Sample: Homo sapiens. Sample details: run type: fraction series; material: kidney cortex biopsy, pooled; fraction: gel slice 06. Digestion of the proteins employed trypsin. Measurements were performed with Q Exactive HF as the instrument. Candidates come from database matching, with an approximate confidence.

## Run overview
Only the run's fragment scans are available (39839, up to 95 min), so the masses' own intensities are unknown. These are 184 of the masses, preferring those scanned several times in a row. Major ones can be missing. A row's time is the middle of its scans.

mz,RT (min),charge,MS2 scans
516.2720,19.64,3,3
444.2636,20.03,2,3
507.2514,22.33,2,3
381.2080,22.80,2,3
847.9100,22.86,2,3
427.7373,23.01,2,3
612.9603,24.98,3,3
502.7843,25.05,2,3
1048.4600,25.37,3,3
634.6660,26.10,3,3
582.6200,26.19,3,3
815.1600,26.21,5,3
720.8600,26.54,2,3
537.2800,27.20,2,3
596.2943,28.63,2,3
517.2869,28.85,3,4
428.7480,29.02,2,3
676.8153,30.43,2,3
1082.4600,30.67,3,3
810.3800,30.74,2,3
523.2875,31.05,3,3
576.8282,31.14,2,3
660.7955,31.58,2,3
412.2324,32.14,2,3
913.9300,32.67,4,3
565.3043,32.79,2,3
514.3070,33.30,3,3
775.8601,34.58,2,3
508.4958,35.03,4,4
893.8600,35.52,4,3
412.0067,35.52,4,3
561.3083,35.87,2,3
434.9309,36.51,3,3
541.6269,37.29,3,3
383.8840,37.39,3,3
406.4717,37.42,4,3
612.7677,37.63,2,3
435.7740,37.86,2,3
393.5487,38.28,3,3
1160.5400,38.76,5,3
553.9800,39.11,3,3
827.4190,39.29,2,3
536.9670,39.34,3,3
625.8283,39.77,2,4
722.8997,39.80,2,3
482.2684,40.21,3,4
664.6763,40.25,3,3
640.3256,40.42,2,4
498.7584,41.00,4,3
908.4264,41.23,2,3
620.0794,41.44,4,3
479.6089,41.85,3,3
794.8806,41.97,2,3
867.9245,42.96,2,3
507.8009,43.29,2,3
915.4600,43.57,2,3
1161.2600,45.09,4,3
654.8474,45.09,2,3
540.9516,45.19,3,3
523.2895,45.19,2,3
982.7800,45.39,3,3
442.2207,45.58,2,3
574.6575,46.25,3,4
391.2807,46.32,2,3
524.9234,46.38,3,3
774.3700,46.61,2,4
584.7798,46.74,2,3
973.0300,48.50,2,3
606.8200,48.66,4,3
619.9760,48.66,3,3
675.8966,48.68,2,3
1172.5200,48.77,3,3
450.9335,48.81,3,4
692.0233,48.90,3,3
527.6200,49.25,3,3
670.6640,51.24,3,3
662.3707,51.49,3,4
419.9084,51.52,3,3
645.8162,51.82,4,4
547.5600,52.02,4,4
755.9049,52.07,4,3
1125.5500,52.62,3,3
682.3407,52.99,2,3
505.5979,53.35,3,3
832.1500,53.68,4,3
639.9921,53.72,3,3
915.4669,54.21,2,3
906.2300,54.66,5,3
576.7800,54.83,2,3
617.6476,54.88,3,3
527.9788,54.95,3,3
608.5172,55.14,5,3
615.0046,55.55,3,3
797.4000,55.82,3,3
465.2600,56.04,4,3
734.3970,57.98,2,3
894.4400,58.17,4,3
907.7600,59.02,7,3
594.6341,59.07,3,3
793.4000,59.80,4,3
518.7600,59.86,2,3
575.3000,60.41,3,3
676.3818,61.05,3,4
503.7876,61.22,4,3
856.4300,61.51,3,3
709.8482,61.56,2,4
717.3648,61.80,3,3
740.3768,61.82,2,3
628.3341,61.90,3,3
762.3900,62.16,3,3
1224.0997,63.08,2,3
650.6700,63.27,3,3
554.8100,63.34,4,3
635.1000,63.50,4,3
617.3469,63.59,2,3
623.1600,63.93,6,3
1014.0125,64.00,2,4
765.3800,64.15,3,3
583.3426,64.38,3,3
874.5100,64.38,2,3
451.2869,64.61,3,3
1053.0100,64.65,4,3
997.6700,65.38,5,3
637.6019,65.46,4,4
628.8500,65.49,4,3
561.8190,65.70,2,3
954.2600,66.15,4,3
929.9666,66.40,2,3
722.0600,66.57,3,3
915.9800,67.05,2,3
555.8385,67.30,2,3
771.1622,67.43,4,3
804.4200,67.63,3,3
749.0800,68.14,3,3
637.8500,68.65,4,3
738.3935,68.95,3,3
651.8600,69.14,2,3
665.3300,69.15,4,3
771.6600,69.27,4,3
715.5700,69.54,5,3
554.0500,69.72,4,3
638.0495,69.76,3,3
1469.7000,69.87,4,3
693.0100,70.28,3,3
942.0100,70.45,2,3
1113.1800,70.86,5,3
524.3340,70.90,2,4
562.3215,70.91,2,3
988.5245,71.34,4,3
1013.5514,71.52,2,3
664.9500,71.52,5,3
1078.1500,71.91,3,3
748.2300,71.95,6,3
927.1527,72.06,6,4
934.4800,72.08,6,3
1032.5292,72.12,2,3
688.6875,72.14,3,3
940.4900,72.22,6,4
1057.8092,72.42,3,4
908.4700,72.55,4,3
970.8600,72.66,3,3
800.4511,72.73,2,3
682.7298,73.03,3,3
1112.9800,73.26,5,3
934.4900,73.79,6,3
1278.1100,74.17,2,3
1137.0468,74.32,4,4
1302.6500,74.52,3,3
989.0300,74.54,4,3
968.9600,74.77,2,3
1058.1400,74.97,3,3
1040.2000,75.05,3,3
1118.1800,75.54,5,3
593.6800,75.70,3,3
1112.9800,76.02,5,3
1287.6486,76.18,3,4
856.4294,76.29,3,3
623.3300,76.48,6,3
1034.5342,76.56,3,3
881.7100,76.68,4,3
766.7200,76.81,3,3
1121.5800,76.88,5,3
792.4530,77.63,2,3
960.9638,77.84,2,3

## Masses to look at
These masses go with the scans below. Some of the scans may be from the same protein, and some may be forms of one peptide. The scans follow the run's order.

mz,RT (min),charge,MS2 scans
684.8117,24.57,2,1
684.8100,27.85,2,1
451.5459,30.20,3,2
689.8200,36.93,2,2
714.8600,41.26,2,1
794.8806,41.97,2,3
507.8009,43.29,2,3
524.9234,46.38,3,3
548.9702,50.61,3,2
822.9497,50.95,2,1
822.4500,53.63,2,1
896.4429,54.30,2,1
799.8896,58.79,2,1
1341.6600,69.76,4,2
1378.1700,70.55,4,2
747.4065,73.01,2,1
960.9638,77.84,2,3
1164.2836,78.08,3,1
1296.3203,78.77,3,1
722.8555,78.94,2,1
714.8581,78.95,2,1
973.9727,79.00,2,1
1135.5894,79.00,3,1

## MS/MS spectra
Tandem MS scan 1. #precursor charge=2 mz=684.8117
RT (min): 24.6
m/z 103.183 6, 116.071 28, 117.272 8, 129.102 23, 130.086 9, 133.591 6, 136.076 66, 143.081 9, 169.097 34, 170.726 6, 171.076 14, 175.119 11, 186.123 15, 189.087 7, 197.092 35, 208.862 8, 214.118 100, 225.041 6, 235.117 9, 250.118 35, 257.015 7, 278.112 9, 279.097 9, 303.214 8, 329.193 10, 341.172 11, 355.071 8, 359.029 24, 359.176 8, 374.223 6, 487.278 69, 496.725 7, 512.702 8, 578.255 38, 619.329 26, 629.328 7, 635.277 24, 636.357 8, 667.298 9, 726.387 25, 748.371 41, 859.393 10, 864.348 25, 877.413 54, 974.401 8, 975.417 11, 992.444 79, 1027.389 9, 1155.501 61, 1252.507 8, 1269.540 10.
Proposed sequence: VNYDEENW(+15.99)RK
Reliability: 0.75
Close rivals: none close
Fragment annotation: y1-H2O at 129.102; y1-NH3 at 130.086; Imm-Y at 136.076; a2 at 186.123; b2-NH3 at 197.092; b2 at 214.118; int(NY-CO) at 250.118; int(NY) at 278.112; int(YD) at 279.097; y2 at 303.214; y3-H2O at 487.278; y7^2 at 496.725; y8^2 at 578.255; y4 at 619.329; y9^2 at 635.277; y5 at 748.371; y6-H2O at 859.393; y6 at 877.413; y7-NH3 at 975.417; y7 at 992.444; y8 at 1155.501; y9-NH3 at 1252.507; y9 at 1269.540

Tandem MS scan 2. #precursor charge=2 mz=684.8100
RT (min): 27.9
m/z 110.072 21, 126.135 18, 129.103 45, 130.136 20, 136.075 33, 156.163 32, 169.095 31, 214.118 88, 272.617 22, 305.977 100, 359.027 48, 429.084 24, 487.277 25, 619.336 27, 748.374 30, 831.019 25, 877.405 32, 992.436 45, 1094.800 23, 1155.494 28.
Proposed sequence: VNYDEENW(+15.99)RK
Reliability: 0.70
Close rivals: none close
Fragment annotation: y1-H2O at 129.103; Imm-Y at 136.075; b2 at 214.118; y3-H2O at 487.277; y4 at 619.336; y5 at 748.374; y6 at 877.405; y7 at 992.436; y8 at 1155.494

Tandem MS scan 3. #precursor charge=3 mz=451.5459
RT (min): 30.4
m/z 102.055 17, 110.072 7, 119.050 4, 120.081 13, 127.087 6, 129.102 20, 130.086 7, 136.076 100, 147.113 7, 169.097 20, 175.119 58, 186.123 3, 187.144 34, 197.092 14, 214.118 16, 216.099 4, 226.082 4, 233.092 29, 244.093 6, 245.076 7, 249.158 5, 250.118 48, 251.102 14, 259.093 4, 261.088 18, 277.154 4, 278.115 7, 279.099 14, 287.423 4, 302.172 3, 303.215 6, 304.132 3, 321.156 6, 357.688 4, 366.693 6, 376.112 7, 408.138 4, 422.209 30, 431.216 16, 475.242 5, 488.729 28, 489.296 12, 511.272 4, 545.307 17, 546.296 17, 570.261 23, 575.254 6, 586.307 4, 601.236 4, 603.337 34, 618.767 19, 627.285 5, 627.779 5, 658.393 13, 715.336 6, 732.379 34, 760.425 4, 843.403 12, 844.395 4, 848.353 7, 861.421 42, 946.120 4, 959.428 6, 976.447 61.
Proposed sequence: VNYDEENWRK
Reliability: 0.99
Close rivals: none close
Fragment annotation: Imm-E at 102.055; y1-H2O at 129.102; y1-NH3 at 130.086; Imm-Y at 136.076; y1 at 147.113; a2 at 186.123; b2-NH3 at 197.092; b2 at 214.118; int(EN-CO) at 216.099; int(EN-H2O) at 226.082; int(EN) at 244.093; int(DE) at 245.076; int(NY-CO) at 250.118; int(YD-CO) at 251.102; int(EE) at 259.093; int(NY) at 278.115; int(YD) at 279.099; y4^2 at 302.172; y2 at 303.215; y5-H2O^2 at 357.688; y5^2 at 366.693; int(YDE) at 408.138; y6-H2O^2 at 422.209; y6^2 at 431.216; y7^2 at 488.729; y3 at 489.296; y8^2 at 570.261; y4-NH3 at 586.307; y4 at 603.337; y9-NH3^2 at 618.767; y9^2 at 627.285; y5 at 732.379; y6-H2O at 843.403; y6-NH3 at 844.395; y6 at 861.421; y7-NH3 at 959.428; y7 at 976.447

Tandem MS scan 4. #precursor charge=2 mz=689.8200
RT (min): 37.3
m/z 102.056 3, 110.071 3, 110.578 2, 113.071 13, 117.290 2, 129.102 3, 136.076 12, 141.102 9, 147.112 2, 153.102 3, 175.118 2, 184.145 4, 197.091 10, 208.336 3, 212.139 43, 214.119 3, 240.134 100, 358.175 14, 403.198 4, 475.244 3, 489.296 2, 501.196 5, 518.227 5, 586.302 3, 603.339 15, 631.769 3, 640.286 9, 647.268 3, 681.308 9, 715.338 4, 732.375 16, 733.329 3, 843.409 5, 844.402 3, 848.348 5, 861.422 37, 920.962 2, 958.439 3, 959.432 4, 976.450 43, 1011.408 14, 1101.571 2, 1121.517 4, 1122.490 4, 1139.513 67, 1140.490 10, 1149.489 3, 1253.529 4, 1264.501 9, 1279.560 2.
Proposed sequence: not identified

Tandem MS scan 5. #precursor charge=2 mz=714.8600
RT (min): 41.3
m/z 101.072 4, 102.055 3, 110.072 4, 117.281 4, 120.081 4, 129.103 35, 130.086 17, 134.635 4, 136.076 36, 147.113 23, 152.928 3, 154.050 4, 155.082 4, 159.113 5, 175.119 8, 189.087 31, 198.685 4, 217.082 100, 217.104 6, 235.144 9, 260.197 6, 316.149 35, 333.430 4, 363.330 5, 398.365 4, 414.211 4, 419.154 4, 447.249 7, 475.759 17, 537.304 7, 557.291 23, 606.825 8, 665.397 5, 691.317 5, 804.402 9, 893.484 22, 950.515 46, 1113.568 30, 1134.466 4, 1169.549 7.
Proposed sequence: SEVYGPMKNYLK
Reliability: 0.90
Close rivals: none close
Fragment annotation: Imm-E at 102.055; y1-H2O at 129.103; y1-NH3 at 130.086; Imm-Y at 136.076; y1 at 147.113; int(GP) at 155.082; a2 at 189.087; b2 at 217.082; y2 at 260.197; b3 at 316.149; y7^2 at 447.249; y8^2 at 475.759; y4 at 537.304; y9^2 at 557.291; y10^2 at 606.825; y5 at 665.397; y7 at 893.484; y8 at 950.515; y9 at 1113.568

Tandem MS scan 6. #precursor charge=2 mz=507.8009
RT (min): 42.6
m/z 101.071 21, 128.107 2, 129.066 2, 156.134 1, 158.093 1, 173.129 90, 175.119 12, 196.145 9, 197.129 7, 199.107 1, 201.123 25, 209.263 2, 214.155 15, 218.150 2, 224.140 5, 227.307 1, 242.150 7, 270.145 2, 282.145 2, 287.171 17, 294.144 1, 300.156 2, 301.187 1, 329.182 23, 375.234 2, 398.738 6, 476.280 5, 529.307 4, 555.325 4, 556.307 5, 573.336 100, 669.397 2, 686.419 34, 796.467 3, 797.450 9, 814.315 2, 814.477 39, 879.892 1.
Proposed sequence: SIQLPTTVR
Reliability: 0.99
Close rivals: none close
Fragment annotation: Imm-Q at 101.071; y1-NH3 at 158.093; a2 at 173.129; y1 at 175.119; int(PT) at 199.107; b2 at 201.123; int(IQ-CO) at 214.155; int(IQ) at 242.150; int(PTT-H2O) at 282.145; y5^2 at 287.171; int(PTT) at 300.156; a3 at 301.187; b3 at 329.182; y3 at 375.234; y7-H2O^2 at 398.738; y4 at 476.280; y5-H2O at 555.325; y5-NH3 at 556.307; y5 at 573.336; y6-NH3 at 669.397; y6 at 686.419; y7-H2O at 796.467; y7-NH3 at 797.450; y7 at 814.477

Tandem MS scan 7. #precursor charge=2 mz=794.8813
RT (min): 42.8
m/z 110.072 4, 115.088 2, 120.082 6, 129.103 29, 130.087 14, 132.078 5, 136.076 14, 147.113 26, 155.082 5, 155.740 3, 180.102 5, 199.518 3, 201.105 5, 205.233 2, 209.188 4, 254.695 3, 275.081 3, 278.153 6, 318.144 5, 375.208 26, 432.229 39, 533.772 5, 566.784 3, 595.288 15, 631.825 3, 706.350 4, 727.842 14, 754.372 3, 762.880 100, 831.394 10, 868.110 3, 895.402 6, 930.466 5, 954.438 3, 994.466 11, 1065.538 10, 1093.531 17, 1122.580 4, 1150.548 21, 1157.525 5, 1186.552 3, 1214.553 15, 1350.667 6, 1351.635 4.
Proposed sequence: LM(+15.99)FDRSEVYGPMK
Reliability: 0.99
Close rivals: none close
Fragment annotation: Imm-F at 120.082; y1-H2O at 129.103; y1-NH3 at 130.087; Imm-Y at 136.076; y1 at 147.113; y2 at 278.153; int(YGP) at 318.144; y3 at 375.208; y4 at 432.229; y9^2 at 533.772; y5 at 595.288; p-CH4SO^2 at 762.880; b7 at 895.402; b8-CH4SO at 930.466; b8 at 994.466; b9-CH4SO at 1093.531; b10-CH4SO at 1150.548; b9 at 1157.525; a10 at 1186.552; b10 at 1214.553

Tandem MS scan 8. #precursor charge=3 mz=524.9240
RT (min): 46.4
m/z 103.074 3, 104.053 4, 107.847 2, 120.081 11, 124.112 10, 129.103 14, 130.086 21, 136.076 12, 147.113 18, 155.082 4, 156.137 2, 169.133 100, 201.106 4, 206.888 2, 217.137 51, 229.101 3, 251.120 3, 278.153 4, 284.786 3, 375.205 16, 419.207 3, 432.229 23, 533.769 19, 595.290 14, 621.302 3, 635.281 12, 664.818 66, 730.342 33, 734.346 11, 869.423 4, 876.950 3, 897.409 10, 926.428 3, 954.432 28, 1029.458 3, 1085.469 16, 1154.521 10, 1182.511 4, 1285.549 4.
Relative to scan 7, this peptide measures about 16.00 Da lighter. Shared peaks include scan 7's y1, y2, y3, y4, y5 and y9^2.
Proposed sequence: LMFDRSEVYGPMK
Reliability: 0.99
Close rivals: none close
Fragment annotation: Imm-M at 104.053; Imm-F at 120.081; y1-H2O at 129.103; y1-NH3 at 130.086; Imm-Y at 136.076; y1 at 147.113; int(GP) at 155.082; int(PM-CO) at 201.106; a2 at 217.137; int(PM) at 229.101; y2 at 278.153; y3 at 375.205; int(FDR) at 419.207; y4 at 432.229; y9^2 at 533.769; y5 at 595.290; y11^2 at 664.818; y12^2 at 730.342

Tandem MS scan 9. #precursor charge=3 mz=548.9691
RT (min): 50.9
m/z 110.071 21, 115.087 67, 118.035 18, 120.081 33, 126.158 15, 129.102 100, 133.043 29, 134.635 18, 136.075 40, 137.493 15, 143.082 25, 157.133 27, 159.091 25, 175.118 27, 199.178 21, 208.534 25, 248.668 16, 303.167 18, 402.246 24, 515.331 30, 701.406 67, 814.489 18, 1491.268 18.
Proposed sequence: AALAC(+57.02)SKELWILNR
Reliability: 0.90
Close rivals: none close
Fragment annotation: a2 at 115.087; Imm-C(cam) at 133.043; b2 at 143.082; Imm-W at 159.091; y1 at 175.118; y3 at 402.246; y4 at 515.331; y5 at 701.406; y6 at 814.489

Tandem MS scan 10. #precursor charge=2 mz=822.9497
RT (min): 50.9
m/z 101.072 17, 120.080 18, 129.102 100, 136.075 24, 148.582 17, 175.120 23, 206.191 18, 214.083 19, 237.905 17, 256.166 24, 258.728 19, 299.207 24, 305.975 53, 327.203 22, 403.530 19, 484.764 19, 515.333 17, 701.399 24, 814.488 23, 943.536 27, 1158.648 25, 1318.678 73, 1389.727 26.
The same neutral mass as scan 9, in a different charge state and at about the same time. Recurring here: scan 9's y1, y4, y5 and y6.
Proposed sequence: AALAC(+57.02)SKELWILNR
Reliability: 0.99
Close rivals: none close
Fragment annotation: y1 at 175.120; b3 at 256.166; a4 at 299.207; b4 at 327.203; y4 at 515.333; y5 at 701.399; y6 at 814.488; y7 at 943.536; y9 at 1158.648; y10 at 1318.678; y11 at 1389.727

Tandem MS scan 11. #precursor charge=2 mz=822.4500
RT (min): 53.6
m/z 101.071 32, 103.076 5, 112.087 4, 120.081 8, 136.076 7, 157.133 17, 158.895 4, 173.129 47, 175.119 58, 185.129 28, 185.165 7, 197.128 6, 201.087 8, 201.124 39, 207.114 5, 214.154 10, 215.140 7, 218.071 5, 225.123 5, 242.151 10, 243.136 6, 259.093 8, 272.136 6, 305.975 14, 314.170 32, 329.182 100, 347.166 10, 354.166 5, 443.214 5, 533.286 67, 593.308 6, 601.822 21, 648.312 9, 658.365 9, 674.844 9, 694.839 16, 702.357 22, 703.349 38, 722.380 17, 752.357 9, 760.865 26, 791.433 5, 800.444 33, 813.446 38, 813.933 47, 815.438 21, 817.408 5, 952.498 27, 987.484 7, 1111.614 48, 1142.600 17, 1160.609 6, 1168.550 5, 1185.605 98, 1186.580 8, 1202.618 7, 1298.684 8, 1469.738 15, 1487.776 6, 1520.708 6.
Relative to scan 6, the neutral mass is about 629.30 Da heavier. Shared peaks include that scan's b2, b3 and y1. Shifted by that mass, divided by the ion's charge: scan 6's y5 to 1202.618 (y10 here), y5^2 to 601.822 (y10^2 here).
Proposed sequence: SIQLPTTVRDIMNR
Reliability: 0.90
Close rivals: none close
Fragment annotation: Imm-Q at 101.071; Imm-R-NH3 at 112.087; a2 at 173.129; y1 at 175.119; b2 at 201.124; int(IQ-CO) at 214.154; int(IQ) at 242.151; y2-NH3 at 272.136; b3 at 329.182; y4 at 533.286; y10-NH3^2 at 593.308; y10^2 at 601.822; y5 at 648.312; y11^2 at 658.365; y12^2 at 722.380; p-H2O^2 at 813.446; p-NH3^2 at 813.933; b10 at 1111.614; y10-NH3 at 1185.605; y10 at 1202.618; y11-NH3 at 1298.684

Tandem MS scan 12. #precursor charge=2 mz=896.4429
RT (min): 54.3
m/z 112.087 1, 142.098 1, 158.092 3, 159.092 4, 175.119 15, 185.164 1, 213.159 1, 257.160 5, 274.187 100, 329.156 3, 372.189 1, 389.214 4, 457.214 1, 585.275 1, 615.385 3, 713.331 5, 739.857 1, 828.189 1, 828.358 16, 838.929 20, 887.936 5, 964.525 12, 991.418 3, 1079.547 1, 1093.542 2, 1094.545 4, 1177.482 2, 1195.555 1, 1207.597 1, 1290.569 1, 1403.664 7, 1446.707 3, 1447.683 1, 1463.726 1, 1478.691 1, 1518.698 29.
Proposed sequence: DGRQQQDYWLIDVR
Reliability: 0.99
Close rivals: none close
Fragment annotation: Imm-R-NH3 at 112.087; y1-NH3 at 158.092; Imm-W at 159.092; y1 at 175.119; y2-NH3 at 257.160; y2 at 274.187; b3 at 329.156; y3-NH3 at 372.189; y3 at 389.214; b4 at 457.214; b5 at 585.275; y5 at 615.385; b6 at 713.331; b7 at 828.358; y13^2 at 838.929; p-NH3^2 at 887.936; y7 at 964.525; b8 at 991.418; y8 at 1079.547; y9 at 1207.597; b10 at 1290.569; b11 at 1403.664; y11-NH3 at 1446.707; y11 at 1463.726; b12 at 1518.698

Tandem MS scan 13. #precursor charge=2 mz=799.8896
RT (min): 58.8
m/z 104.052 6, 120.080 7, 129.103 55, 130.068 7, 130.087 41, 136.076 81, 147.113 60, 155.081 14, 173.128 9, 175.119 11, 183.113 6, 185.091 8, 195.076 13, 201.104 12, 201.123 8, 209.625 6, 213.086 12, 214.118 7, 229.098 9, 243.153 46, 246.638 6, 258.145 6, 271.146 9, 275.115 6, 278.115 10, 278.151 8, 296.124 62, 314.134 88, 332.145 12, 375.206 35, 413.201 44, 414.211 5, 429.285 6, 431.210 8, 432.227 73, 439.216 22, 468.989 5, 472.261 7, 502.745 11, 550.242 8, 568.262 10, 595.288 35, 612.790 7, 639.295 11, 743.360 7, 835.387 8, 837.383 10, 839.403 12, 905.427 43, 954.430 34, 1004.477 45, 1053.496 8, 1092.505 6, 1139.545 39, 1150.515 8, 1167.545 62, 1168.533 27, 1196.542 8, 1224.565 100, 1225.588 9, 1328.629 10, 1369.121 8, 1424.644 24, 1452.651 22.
Compared with scan 8, the neutral mass is about 26.01 Da heavier. Recurring here: that scan's y1, y2, y3, y4 and y5.
Proposed sequence: (+26.02)-LMFDRSEVYGPMK
Reliability: 0.85
Close rivals: none close
Fragment annotation: Imm-M at 104.052; Imm-F at 120.080; y1-H2O at 129.103; y1-NH3 at 130.087; Imm-Y at 136.076; y1 at 147.113; int(GP) at 155.081; int(PM-CO) at 201.104; int(PM) at 229.098; a2 at 243.153; b2 at 271.146; y2 at 278.151; y3 at 375.206; y4 at 432.227; b8^2 at 502.745; int(MFDR) at 550.242; y5 at 595.288; b10^2 at 612.790; b7 at 905.427; b8 at 1004.477; a9 at 1139.545; b9-NH3 at 1150.515; b9 at 1167.545; b10 at 1224.565; y11 at 1328.629; b12 at 1452.651

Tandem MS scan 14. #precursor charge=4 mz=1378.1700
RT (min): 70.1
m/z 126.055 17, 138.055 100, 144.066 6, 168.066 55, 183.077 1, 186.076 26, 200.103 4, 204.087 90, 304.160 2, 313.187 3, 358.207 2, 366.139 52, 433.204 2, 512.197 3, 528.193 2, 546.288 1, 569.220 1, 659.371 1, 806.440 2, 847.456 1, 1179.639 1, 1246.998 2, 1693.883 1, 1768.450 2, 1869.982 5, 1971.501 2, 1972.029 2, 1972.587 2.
Proposed sequence: AQIINDAFNLASAHKVPVTLALN(+1971.72)NTLFLIEER as its M+2 isotope
Reliability: 0.90
Close rivals: none close
Fragment annotation: oxonium HexNAc fragment at 138.055; oxonium HexNAc fragment at 144.066; oxonium HexNAc-2H2O at 168.066; b2-NH3 at 183.077; oxonium HexNAc-H2O at 186.076; b2 at 200.103; oxonium HexNAc at 204.087; y2 at 304.160; b3 at 313.187; oxonium HexHexNAc at 366.139; y3 at 433.204; oxonium HexHexNAcFuc at 512.197; oxonium Hex2HexNAc at 528.193; y4 at 546.288; y5 at 659.371; y6 at 806.440; b16^2 at 847.456; Y1^3 at 1246.998; Y0^2 at 1768.450

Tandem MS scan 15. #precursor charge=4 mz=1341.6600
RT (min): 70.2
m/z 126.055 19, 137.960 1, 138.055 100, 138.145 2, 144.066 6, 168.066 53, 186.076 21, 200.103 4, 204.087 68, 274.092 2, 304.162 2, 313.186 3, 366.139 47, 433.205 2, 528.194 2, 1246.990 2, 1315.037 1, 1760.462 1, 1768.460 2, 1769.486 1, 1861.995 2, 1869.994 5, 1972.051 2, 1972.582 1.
Proposed sequence: none found

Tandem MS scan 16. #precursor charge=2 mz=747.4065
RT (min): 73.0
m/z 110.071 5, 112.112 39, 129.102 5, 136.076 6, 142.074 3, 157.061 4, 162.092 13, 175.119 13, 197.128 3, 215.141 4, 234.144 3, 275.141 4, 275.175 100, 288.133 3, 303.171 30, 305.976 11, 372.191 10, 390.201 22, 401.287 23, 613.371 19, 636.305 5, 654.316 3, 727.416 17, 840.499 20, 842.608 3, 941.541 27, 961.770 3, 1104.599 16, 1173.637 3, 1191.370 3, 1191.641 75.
Proposed sequence: (+26.02)-YLSYTLNPDLIR
Reliability: 0.75
Close rivals: none close
Fragment annotation: Imm-Y at 136.076; a1 at 162.092; y1 at 175.119; int(TL-H2O) at 197.128; int(TL) at 215.141; a2 at 275.175; b2 at 303.171; b3-H2O at 372.191; b3 at 390.201; y3 at 401.287; y5 at 613.371; b5-H2O at 636.305; b5 at 654.316; y6 at 727.416; y7 at 840.499; y8 at 941.541; y9 at 1104.599; y10-H2O at 1173.637; y10 at 1191.641

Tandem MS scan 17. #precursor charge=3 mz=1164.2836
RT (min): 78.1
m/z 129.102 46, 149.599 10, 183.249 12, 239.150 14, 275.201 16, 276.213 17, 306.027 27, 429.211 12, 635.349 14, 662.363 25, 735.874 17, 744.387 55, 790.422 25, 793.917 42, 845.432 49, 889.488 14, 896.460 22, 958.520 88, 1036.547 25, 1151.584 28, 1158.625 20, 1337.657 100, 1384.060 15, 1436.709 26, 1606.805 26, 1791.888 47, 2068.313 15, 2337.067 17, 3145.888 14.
Proposed sequence: KQDATSTIISITNNVIGQGLVWDFVQSNWKK
Reliability: 0.90
Close rivals: none close
Fragment annotation: y1-H2O at 129.102; b2-H2O at 239.150; int(TNNV) at 429.211; y5 at 662.363; b14-NH3^2 at 735.874; b14^2 at 744.387; y6 at 790.422; b15^2 at 793.917; b8 at 845.432; y7 at 889.488; y15^2 at 896.460; b9 at 958.520; y8 at 1036.547; y9 at 1151.584; b11 at 1158.625; y10 at 1337.657; y11 at 1436.709; y15 at 1791.888

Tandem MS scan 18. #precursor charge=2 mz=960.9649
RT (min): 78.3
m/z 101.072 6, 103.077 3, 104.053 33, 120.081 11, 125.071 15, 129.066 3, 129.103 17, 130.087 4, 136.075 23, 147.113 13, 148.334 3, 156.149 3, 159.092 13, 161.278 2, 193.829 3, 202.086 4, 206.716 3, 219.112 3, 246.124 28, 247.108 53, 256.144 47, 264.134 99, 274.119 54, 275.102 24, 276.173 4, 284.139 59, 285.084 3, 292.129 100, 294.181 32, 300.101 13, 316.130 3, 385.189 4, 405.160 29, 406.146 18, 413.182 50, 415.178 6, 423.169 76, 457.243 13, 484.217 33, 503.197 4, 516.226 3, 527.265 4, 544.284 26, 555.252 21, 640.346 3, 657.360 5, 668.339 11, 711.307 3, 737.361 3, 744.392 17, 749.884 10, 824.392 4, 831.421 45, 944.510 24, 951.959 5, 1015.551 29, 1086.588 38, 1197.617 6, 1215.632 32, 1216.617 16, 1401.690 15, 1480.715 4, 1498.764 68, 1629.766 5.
Proposed sequence: QYMPWEAALSSLSYFK
Reliability: 0.99
Close rivals: none close
Fragment annotation: a1 at 101.072; Imm-M at 104.053; Imm-F at 120.081; y1-H2O at 129.103; y1-NH3 at 130.087; Imm-Y at 136.075; y1 at 147.113; Imm-W at 159.092; int(PW-CO) at 256.144; a2 at 264.134; b2-H2O at 274.119; b2-NH3 at 275.102; y2-H2O at 276.173; int(PW) at 284.139; b2 at 292.129; y2 at 294.181; int(WE) at 316.130; b3-H2O at 405.160; b3-NH3 at 406.146; int(PWE) at 413.182; int(MPW) at 415.178; b3 at 423.169; y3 at 457.243; int(PWEA) at 484.217; b4-NH3 at 503.197; y4 at 544.284; int(PWEAA) at 555.252; y5-NH3 at 640.346; y5 at 657.360; int(PWEAAL) at 668.339; y6 at 744.392; y13^2 at 749.884; y7 at 831.421; y8 at 944.510; p-H2O^2 at 951.959; y9 at 1015.551; y10 at 1086.588; y11-H2O at 1197.617; y11 at 1215.632; y12 at 1401.690; y13 at 1498.764

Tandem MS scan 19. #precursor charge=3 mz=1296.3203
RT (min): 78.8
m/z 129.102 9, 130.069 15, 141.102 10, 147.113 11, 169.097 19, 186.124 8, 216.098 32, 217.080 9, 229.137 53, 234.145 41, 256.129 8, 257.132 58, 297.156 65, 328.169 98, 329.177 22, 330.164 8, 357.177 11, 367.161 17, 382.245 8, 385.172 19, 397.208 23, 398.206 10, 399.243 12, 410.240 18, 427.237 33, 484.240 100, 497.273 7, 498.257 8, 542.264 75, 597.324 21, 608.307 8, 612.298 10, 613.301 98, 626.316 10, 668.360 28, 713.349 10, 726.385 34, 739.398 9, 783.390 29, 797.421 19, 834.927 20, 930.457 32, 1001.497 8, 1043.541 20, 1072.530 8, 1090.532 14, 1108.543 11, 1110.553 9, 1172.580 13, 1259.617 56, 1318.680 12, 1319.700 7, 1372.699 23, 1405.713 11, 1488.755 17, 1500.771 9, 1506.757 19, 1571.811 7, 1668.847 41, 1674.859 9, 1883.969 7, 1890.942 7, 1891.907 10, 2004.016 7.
Proposed sequence: (+26.02)-VMAVDALASSHPLSTPASEINTPAQISELFDAISYSK
Reliability: 0.90
Close rivals: none close
Fragment annotation: y1-H2O at 129.102; int(PA-CO) at 141.102; y1 at 147.113; int(PA) at 169.097; int(NT) at 216.098; int(SE) at 217.080; a2 at 229.137; y2 at 234.145; int(PAS) at 256.129; b2 at 257.132; int(PAQ) at 297.156; b3 at 328.169; int(SEI) at 330.164; int(EIN) at 357.177; int(PASE) at 385.172; y3 at 397.208; int(TPAQ) at 398.206; a4 at 399.243; int(PAQI) at 410.240; b4 at 427.237; y4 at 484.240; int(PAQIS) at 497.273; int(PASEI) at 498.257; b5 at 542.264; y5 at 597.324; int(PASEIN) at 612.298; b6 at 613.301; int(PAQISE) at 626.316; y6 at 668.360; b7 at 726.385; y7 at 783.390; b8 at 797.421; y15^2 at 834.927; y8 at 930.457; y9 at 1043.541; b11-H2O at 1090.532; b11 at 1108.543; y10 at 1172.580; y11 at 1259.617; b13 at 1318.680; y12 at 1372.699; b14 at 1405.713; b15-H2O at 1488.755; y13 at 1500.771; b15 at 1506.757; y15 at 1668.847; b17 at 1674.859; b19 at 1890.942; b20 at 2004.016

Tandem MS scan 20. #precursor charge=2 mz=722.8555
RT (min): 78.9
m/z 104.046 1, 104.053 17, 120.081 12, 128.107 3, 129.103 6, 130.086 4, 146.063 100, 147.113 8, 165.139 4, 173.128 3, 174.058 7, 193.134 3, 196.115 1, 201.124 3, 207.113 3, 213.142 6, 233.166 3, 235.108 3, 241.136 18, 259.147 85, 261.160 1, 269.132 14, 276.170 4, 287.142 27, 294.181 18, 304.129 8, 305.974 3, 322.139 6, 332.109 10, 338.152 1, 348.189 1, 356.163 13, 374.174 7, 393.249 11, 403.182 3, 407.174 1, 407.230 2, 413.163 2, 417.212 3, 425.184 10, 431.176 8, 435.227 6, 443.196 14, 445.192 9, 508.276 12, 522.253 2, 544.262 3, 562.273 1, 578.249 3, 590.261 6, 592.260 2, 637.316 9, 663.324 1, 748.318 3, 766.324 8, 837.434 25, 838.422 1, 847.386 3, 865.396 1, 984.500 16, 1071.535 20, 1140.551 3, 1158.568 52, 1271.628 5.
Proposed sequence: (+42.01)-MLSSFLSEDVFK
Reliability: 0.85
Close rivals: none close
Fragment annotation: Imm-M at 104.053; Imm-F at 120.081; y1-H2O at 129.103; y1-NH3 at 130.086; a1 at 146.063; y1 at 147.113; int(LS-CO) at 173.128; b1 at 174.058; int(LS) at 201.124; int(SF-CO) at 207.113; int(FL-CO) at 233.166; int(SF) at 235.108; a2 at 259.147; int(FL) at 261.160; b2-H2O at 269.132; y2-H2O at 276.170; b2 at 287.142; y2 at 294.181; int(SSF-H2O) at 304.129; int(SSF) at 322.139; int(SED) at 332.109; int(SFL) at 348.189; b3-H2O at 356.163; b3 at 374.174; y3 at 393.249; int(SEDV) at 431.176; b4-H2O at 443.196; int(LSED) at 445.192; y4 at 508.276; b5-H2O at 590.261; y5 at 637.316; y7 at 837.434; y8 at 984.500; y9 at 1071.535; y10-H2O at 1140.551; y10 at 1158.568

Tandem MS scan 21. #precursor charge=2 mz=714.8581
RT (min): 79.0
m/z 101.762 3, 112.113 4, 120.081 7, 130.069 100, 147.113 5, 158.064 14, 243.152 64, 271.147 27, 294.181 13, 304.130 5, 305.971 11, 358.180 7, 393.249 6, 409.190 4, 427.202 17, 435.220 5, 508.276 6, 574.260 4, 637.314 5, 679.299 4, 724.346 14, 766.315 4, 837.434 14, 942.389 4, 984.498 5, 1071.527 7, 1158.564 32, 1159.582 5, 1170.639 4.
Against scan 20, this peptide measures about 15.99 Da lighter. The peaks in common include scan 20's y2, y3, y4, y5, y7, y8, y9 and y10. Shifted by that mass: that scan's b1 to 158.064, b2 to 271.147, b3 to 358.180.
Proposed sequence: (+26.02)-MLSSFLSEDVFK
Reliability: 0.90
Close rivals: none close
Fragment annotation: Imm-F at 120.081; a1 at 130.069; y1 at 147.113; b1 at 158.064; a2 at 243.152; b2 at 271.147; y2 at 294.181; b3 at 358.180; y3 at 393.249; b4-H2O at 427.202; int(LSSF) at 435.220; y4 at 508.276; b5-H2O at 574.260; y5 at 637.314; y6 at 724.346; y7 at 837.434; y8 at 984.498; y9 at 1071.527; y10 at 1158.564

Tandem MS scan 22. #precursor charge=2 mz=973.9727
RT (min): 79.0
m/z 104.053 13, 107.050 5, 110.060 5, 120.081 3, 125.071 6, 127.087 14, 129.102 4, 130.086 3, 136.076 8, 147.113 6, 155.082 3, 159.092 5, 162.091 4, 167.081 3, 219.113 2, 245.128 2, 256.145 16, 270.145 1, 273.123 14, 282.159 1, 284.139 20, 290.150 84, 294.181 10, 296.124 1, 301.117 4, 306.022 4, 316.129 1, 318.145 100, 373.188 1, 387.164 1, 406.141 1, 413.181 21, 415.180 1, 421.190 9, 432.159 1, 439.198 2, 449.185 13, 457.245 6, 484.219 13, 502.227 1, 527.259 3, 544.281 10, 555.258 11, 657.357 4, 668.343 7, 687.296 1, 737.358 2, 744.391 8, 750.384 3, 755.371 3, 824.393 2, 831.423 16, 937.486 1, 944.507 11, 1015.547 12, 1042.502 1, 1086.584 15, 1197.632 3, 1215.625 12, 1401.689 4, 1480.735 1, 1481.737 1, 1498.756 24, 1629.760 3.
Compared with scan 18, this peptide measures about 26.02 Da heavier. Shared peaks include scan 18's y5, y6, y7, y8, y9, y10, y11 and y13. Shifted by that mass: that scan's b2 to 318.145, b3 to 449.185.
Proposed sequence: (+26.02)-QYMPWEAALSSLSYFK
Reliability: 0.90
Close rivals: none close
Fragment annotation: Imm-M at 104.053; Imm-F at 120.081; a1 at 127.087; y1-H2O at 129.102; y1-NH3 at 130.086; Imm-Y at 136.076; y1 at 147.113; b1 at 155.082; Imm-W at 159.092; int(PW-CO) at 256.145; int(PW) at 284.139; a2 at 290.150; y2 at 294.181; b2-NH3 at 301.117; int(WE) at 316.129; b2 at 318.145; int(WEA) at 387.164; int(PWE) at 413.181; int(MPW) at 415.180; a3 at 421.190; b3-NH3 at 432.159; b3 at 449.185; y3 at 457.245; int(PWEA) at 484.219; y4 at 544.281; int(PWEAA) at 555.258; y5 at 657.357; int(PWEAAL) at 668.343; y6 at 744.391; y7 at 831.423; y8 at 944.507; y9 at 1015.547; y10 at 1086.584; y11 at 1215.625; y13-H2O at 1480.735; y13-NH3 at 1481.737; y13 at 1498.756

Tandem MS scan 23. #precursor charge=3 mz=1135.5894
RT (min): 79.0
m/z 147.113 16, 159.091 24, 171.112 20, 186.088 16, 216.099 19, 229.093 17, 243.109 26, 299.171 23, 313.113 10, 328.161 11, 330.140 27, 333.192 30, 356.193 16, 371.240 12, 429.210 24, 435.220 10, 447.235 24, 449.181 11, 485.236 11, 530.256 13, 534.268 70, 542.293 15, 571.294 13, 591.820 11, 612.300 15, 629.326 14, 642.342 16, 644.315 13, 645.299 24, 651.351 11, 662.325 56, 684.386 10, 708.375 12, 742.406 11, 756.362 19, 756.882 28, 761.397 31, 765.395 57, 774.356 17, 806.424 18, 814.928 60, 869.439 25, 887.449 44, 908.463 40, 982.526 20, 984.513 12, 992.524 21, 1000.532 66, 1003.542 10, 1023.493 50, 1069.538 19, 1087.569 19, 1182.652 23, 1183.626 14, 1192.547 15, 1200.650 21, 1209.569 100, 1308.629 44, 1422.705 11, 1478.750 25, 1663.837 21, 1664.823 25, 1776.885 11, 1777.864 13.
Proposed sequence: (+42.01)-KQDATSTIISITNNVIGQGLVWDFVQSNWK
Reliability: 0.90
Close rivals: none close
Fragment annotation: y1 at 147.113; Imm-W at 159.091; b1 at 171.112; int(GQ) at 186.088; int(TN) at 216.099; int(NN) at 229.093; int(GQG) at 243.109; b2 at 299.171; int(NNV) at 328.161; int(TNN) at 330.140; y2 at 333.192; int(IGQG) at 356.193; int(TNNV) at 429.210; b8-H2O^2 at 435.220; y3 at 447.235; int(WDF) at 449.181; b4 at 485.236; y4 at 534.268; b11-H2O^2 at 591.820; b12-H2O^2 at 642.342; y5-H2O at 644.315; y5-NH3 at 645.299; b12^2 at 651.351; y5 at 662.325; b13^2 at 708.375; b14-NH3^2 at 756.882; y6 at 761.397; b14^2 at 765.395; b7 at 774.356; b15-NH3^2 at 806.424; b15^2 at 814.928; b8-H2O at 869.439; b8 at 887.449; y7 at 908.463; b9-H2O at 982.526; b19^2 at 992.524; b9 at 1000.532; y8 at 1023.493; b10 at 1087.569; b11-NH3 at 1183.626; y9-NH3 at 1192.547; b11 at 1200.650; y9 at 1209.569; y10 at 1308.629; y12 at 1478.750; y14 at 1663.837

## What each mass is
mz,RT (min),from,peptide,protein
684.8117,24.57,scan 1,VNYDEENW(+15.99)RK (uncertain),"ANPEP, if the peptide is right"
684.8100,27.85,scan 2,VNYDEENW(+15.99)RK (uncertain),"ANPEP, if the peptide is right"
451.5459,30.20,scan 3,VNYDEENWRK,ANPEP
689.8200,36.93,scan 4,unknown,-
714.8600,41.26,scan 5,SEVYGPMKNYLK,ANPEP
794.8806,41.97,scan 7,LM(+15.99)FDRSEVYGPMK,ANPEP
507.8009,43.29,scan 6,SIQLPTTVR,ANPEP
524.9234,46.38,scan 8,LMFDRSEVYGPMK,ANPEP
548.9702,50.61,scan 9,AALAC(+57.02)SKELWILNR,ANPEP
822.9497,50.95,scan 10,AALAC(+57.02)SKELWILNR,ANPEP
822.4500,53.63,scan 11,SIQLPTTVRDIMNR,ANPEP
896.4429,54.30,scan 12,DGRQQQDYWLIDVR,ANPEP
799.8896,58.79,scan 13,(+26.02)-LMFDRSEVYGPMK,ANPEP
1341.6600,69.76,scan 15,unknown,-
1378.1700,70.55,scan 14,AQIINDAFNLASAHKVPVTLALN(+1971.72)NTLFLIEER as its M+2 isotope,ANPEP
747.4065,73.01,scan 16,(+26.02)-YLSYTLNPDLIR (uncertain),"ANPEP, if the peptide is right"
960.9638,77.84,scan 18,QYMPWEAALSSLSYFK,ANPEP
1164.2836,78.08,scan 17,KQDATSTIISITNNVIGQGLVWDFVQSNWKK,ANPEP
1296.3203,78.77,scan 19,(+26.02)-VMAVDALASSHPLSTPASEINTPAQISELFDAISYSK,ANPEP
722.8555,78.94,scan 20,(+42.01)-MLSSFLSEDVFK,ANPEP
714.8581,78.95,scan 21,(+26.02)-MLSSFLSEDVFK,ANPEP
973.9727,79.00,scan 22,(+26.02)-QYMPWEAALSSLSYFK,ANPEP
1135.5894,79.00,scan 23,(+42.01)-KQDATSTIISITNNVIGQGLVWDFVQSNWK,ANPEP

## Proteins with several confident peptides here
- Scans 3, 5, 6, 7, 8, 9, 10, 11, 12, 13, 14, 17, 18, 19, 20, 21, 22 and 23: 13 peptides of Aminopeptidase N (ANPEP, P15144). These scans cover residues 443-479, 486-497, 529-542, 593-606, 632-641, 659-723, 830-843 and 856-886 of its 967 residues. Scans 1, 2 and 16 may belong here too.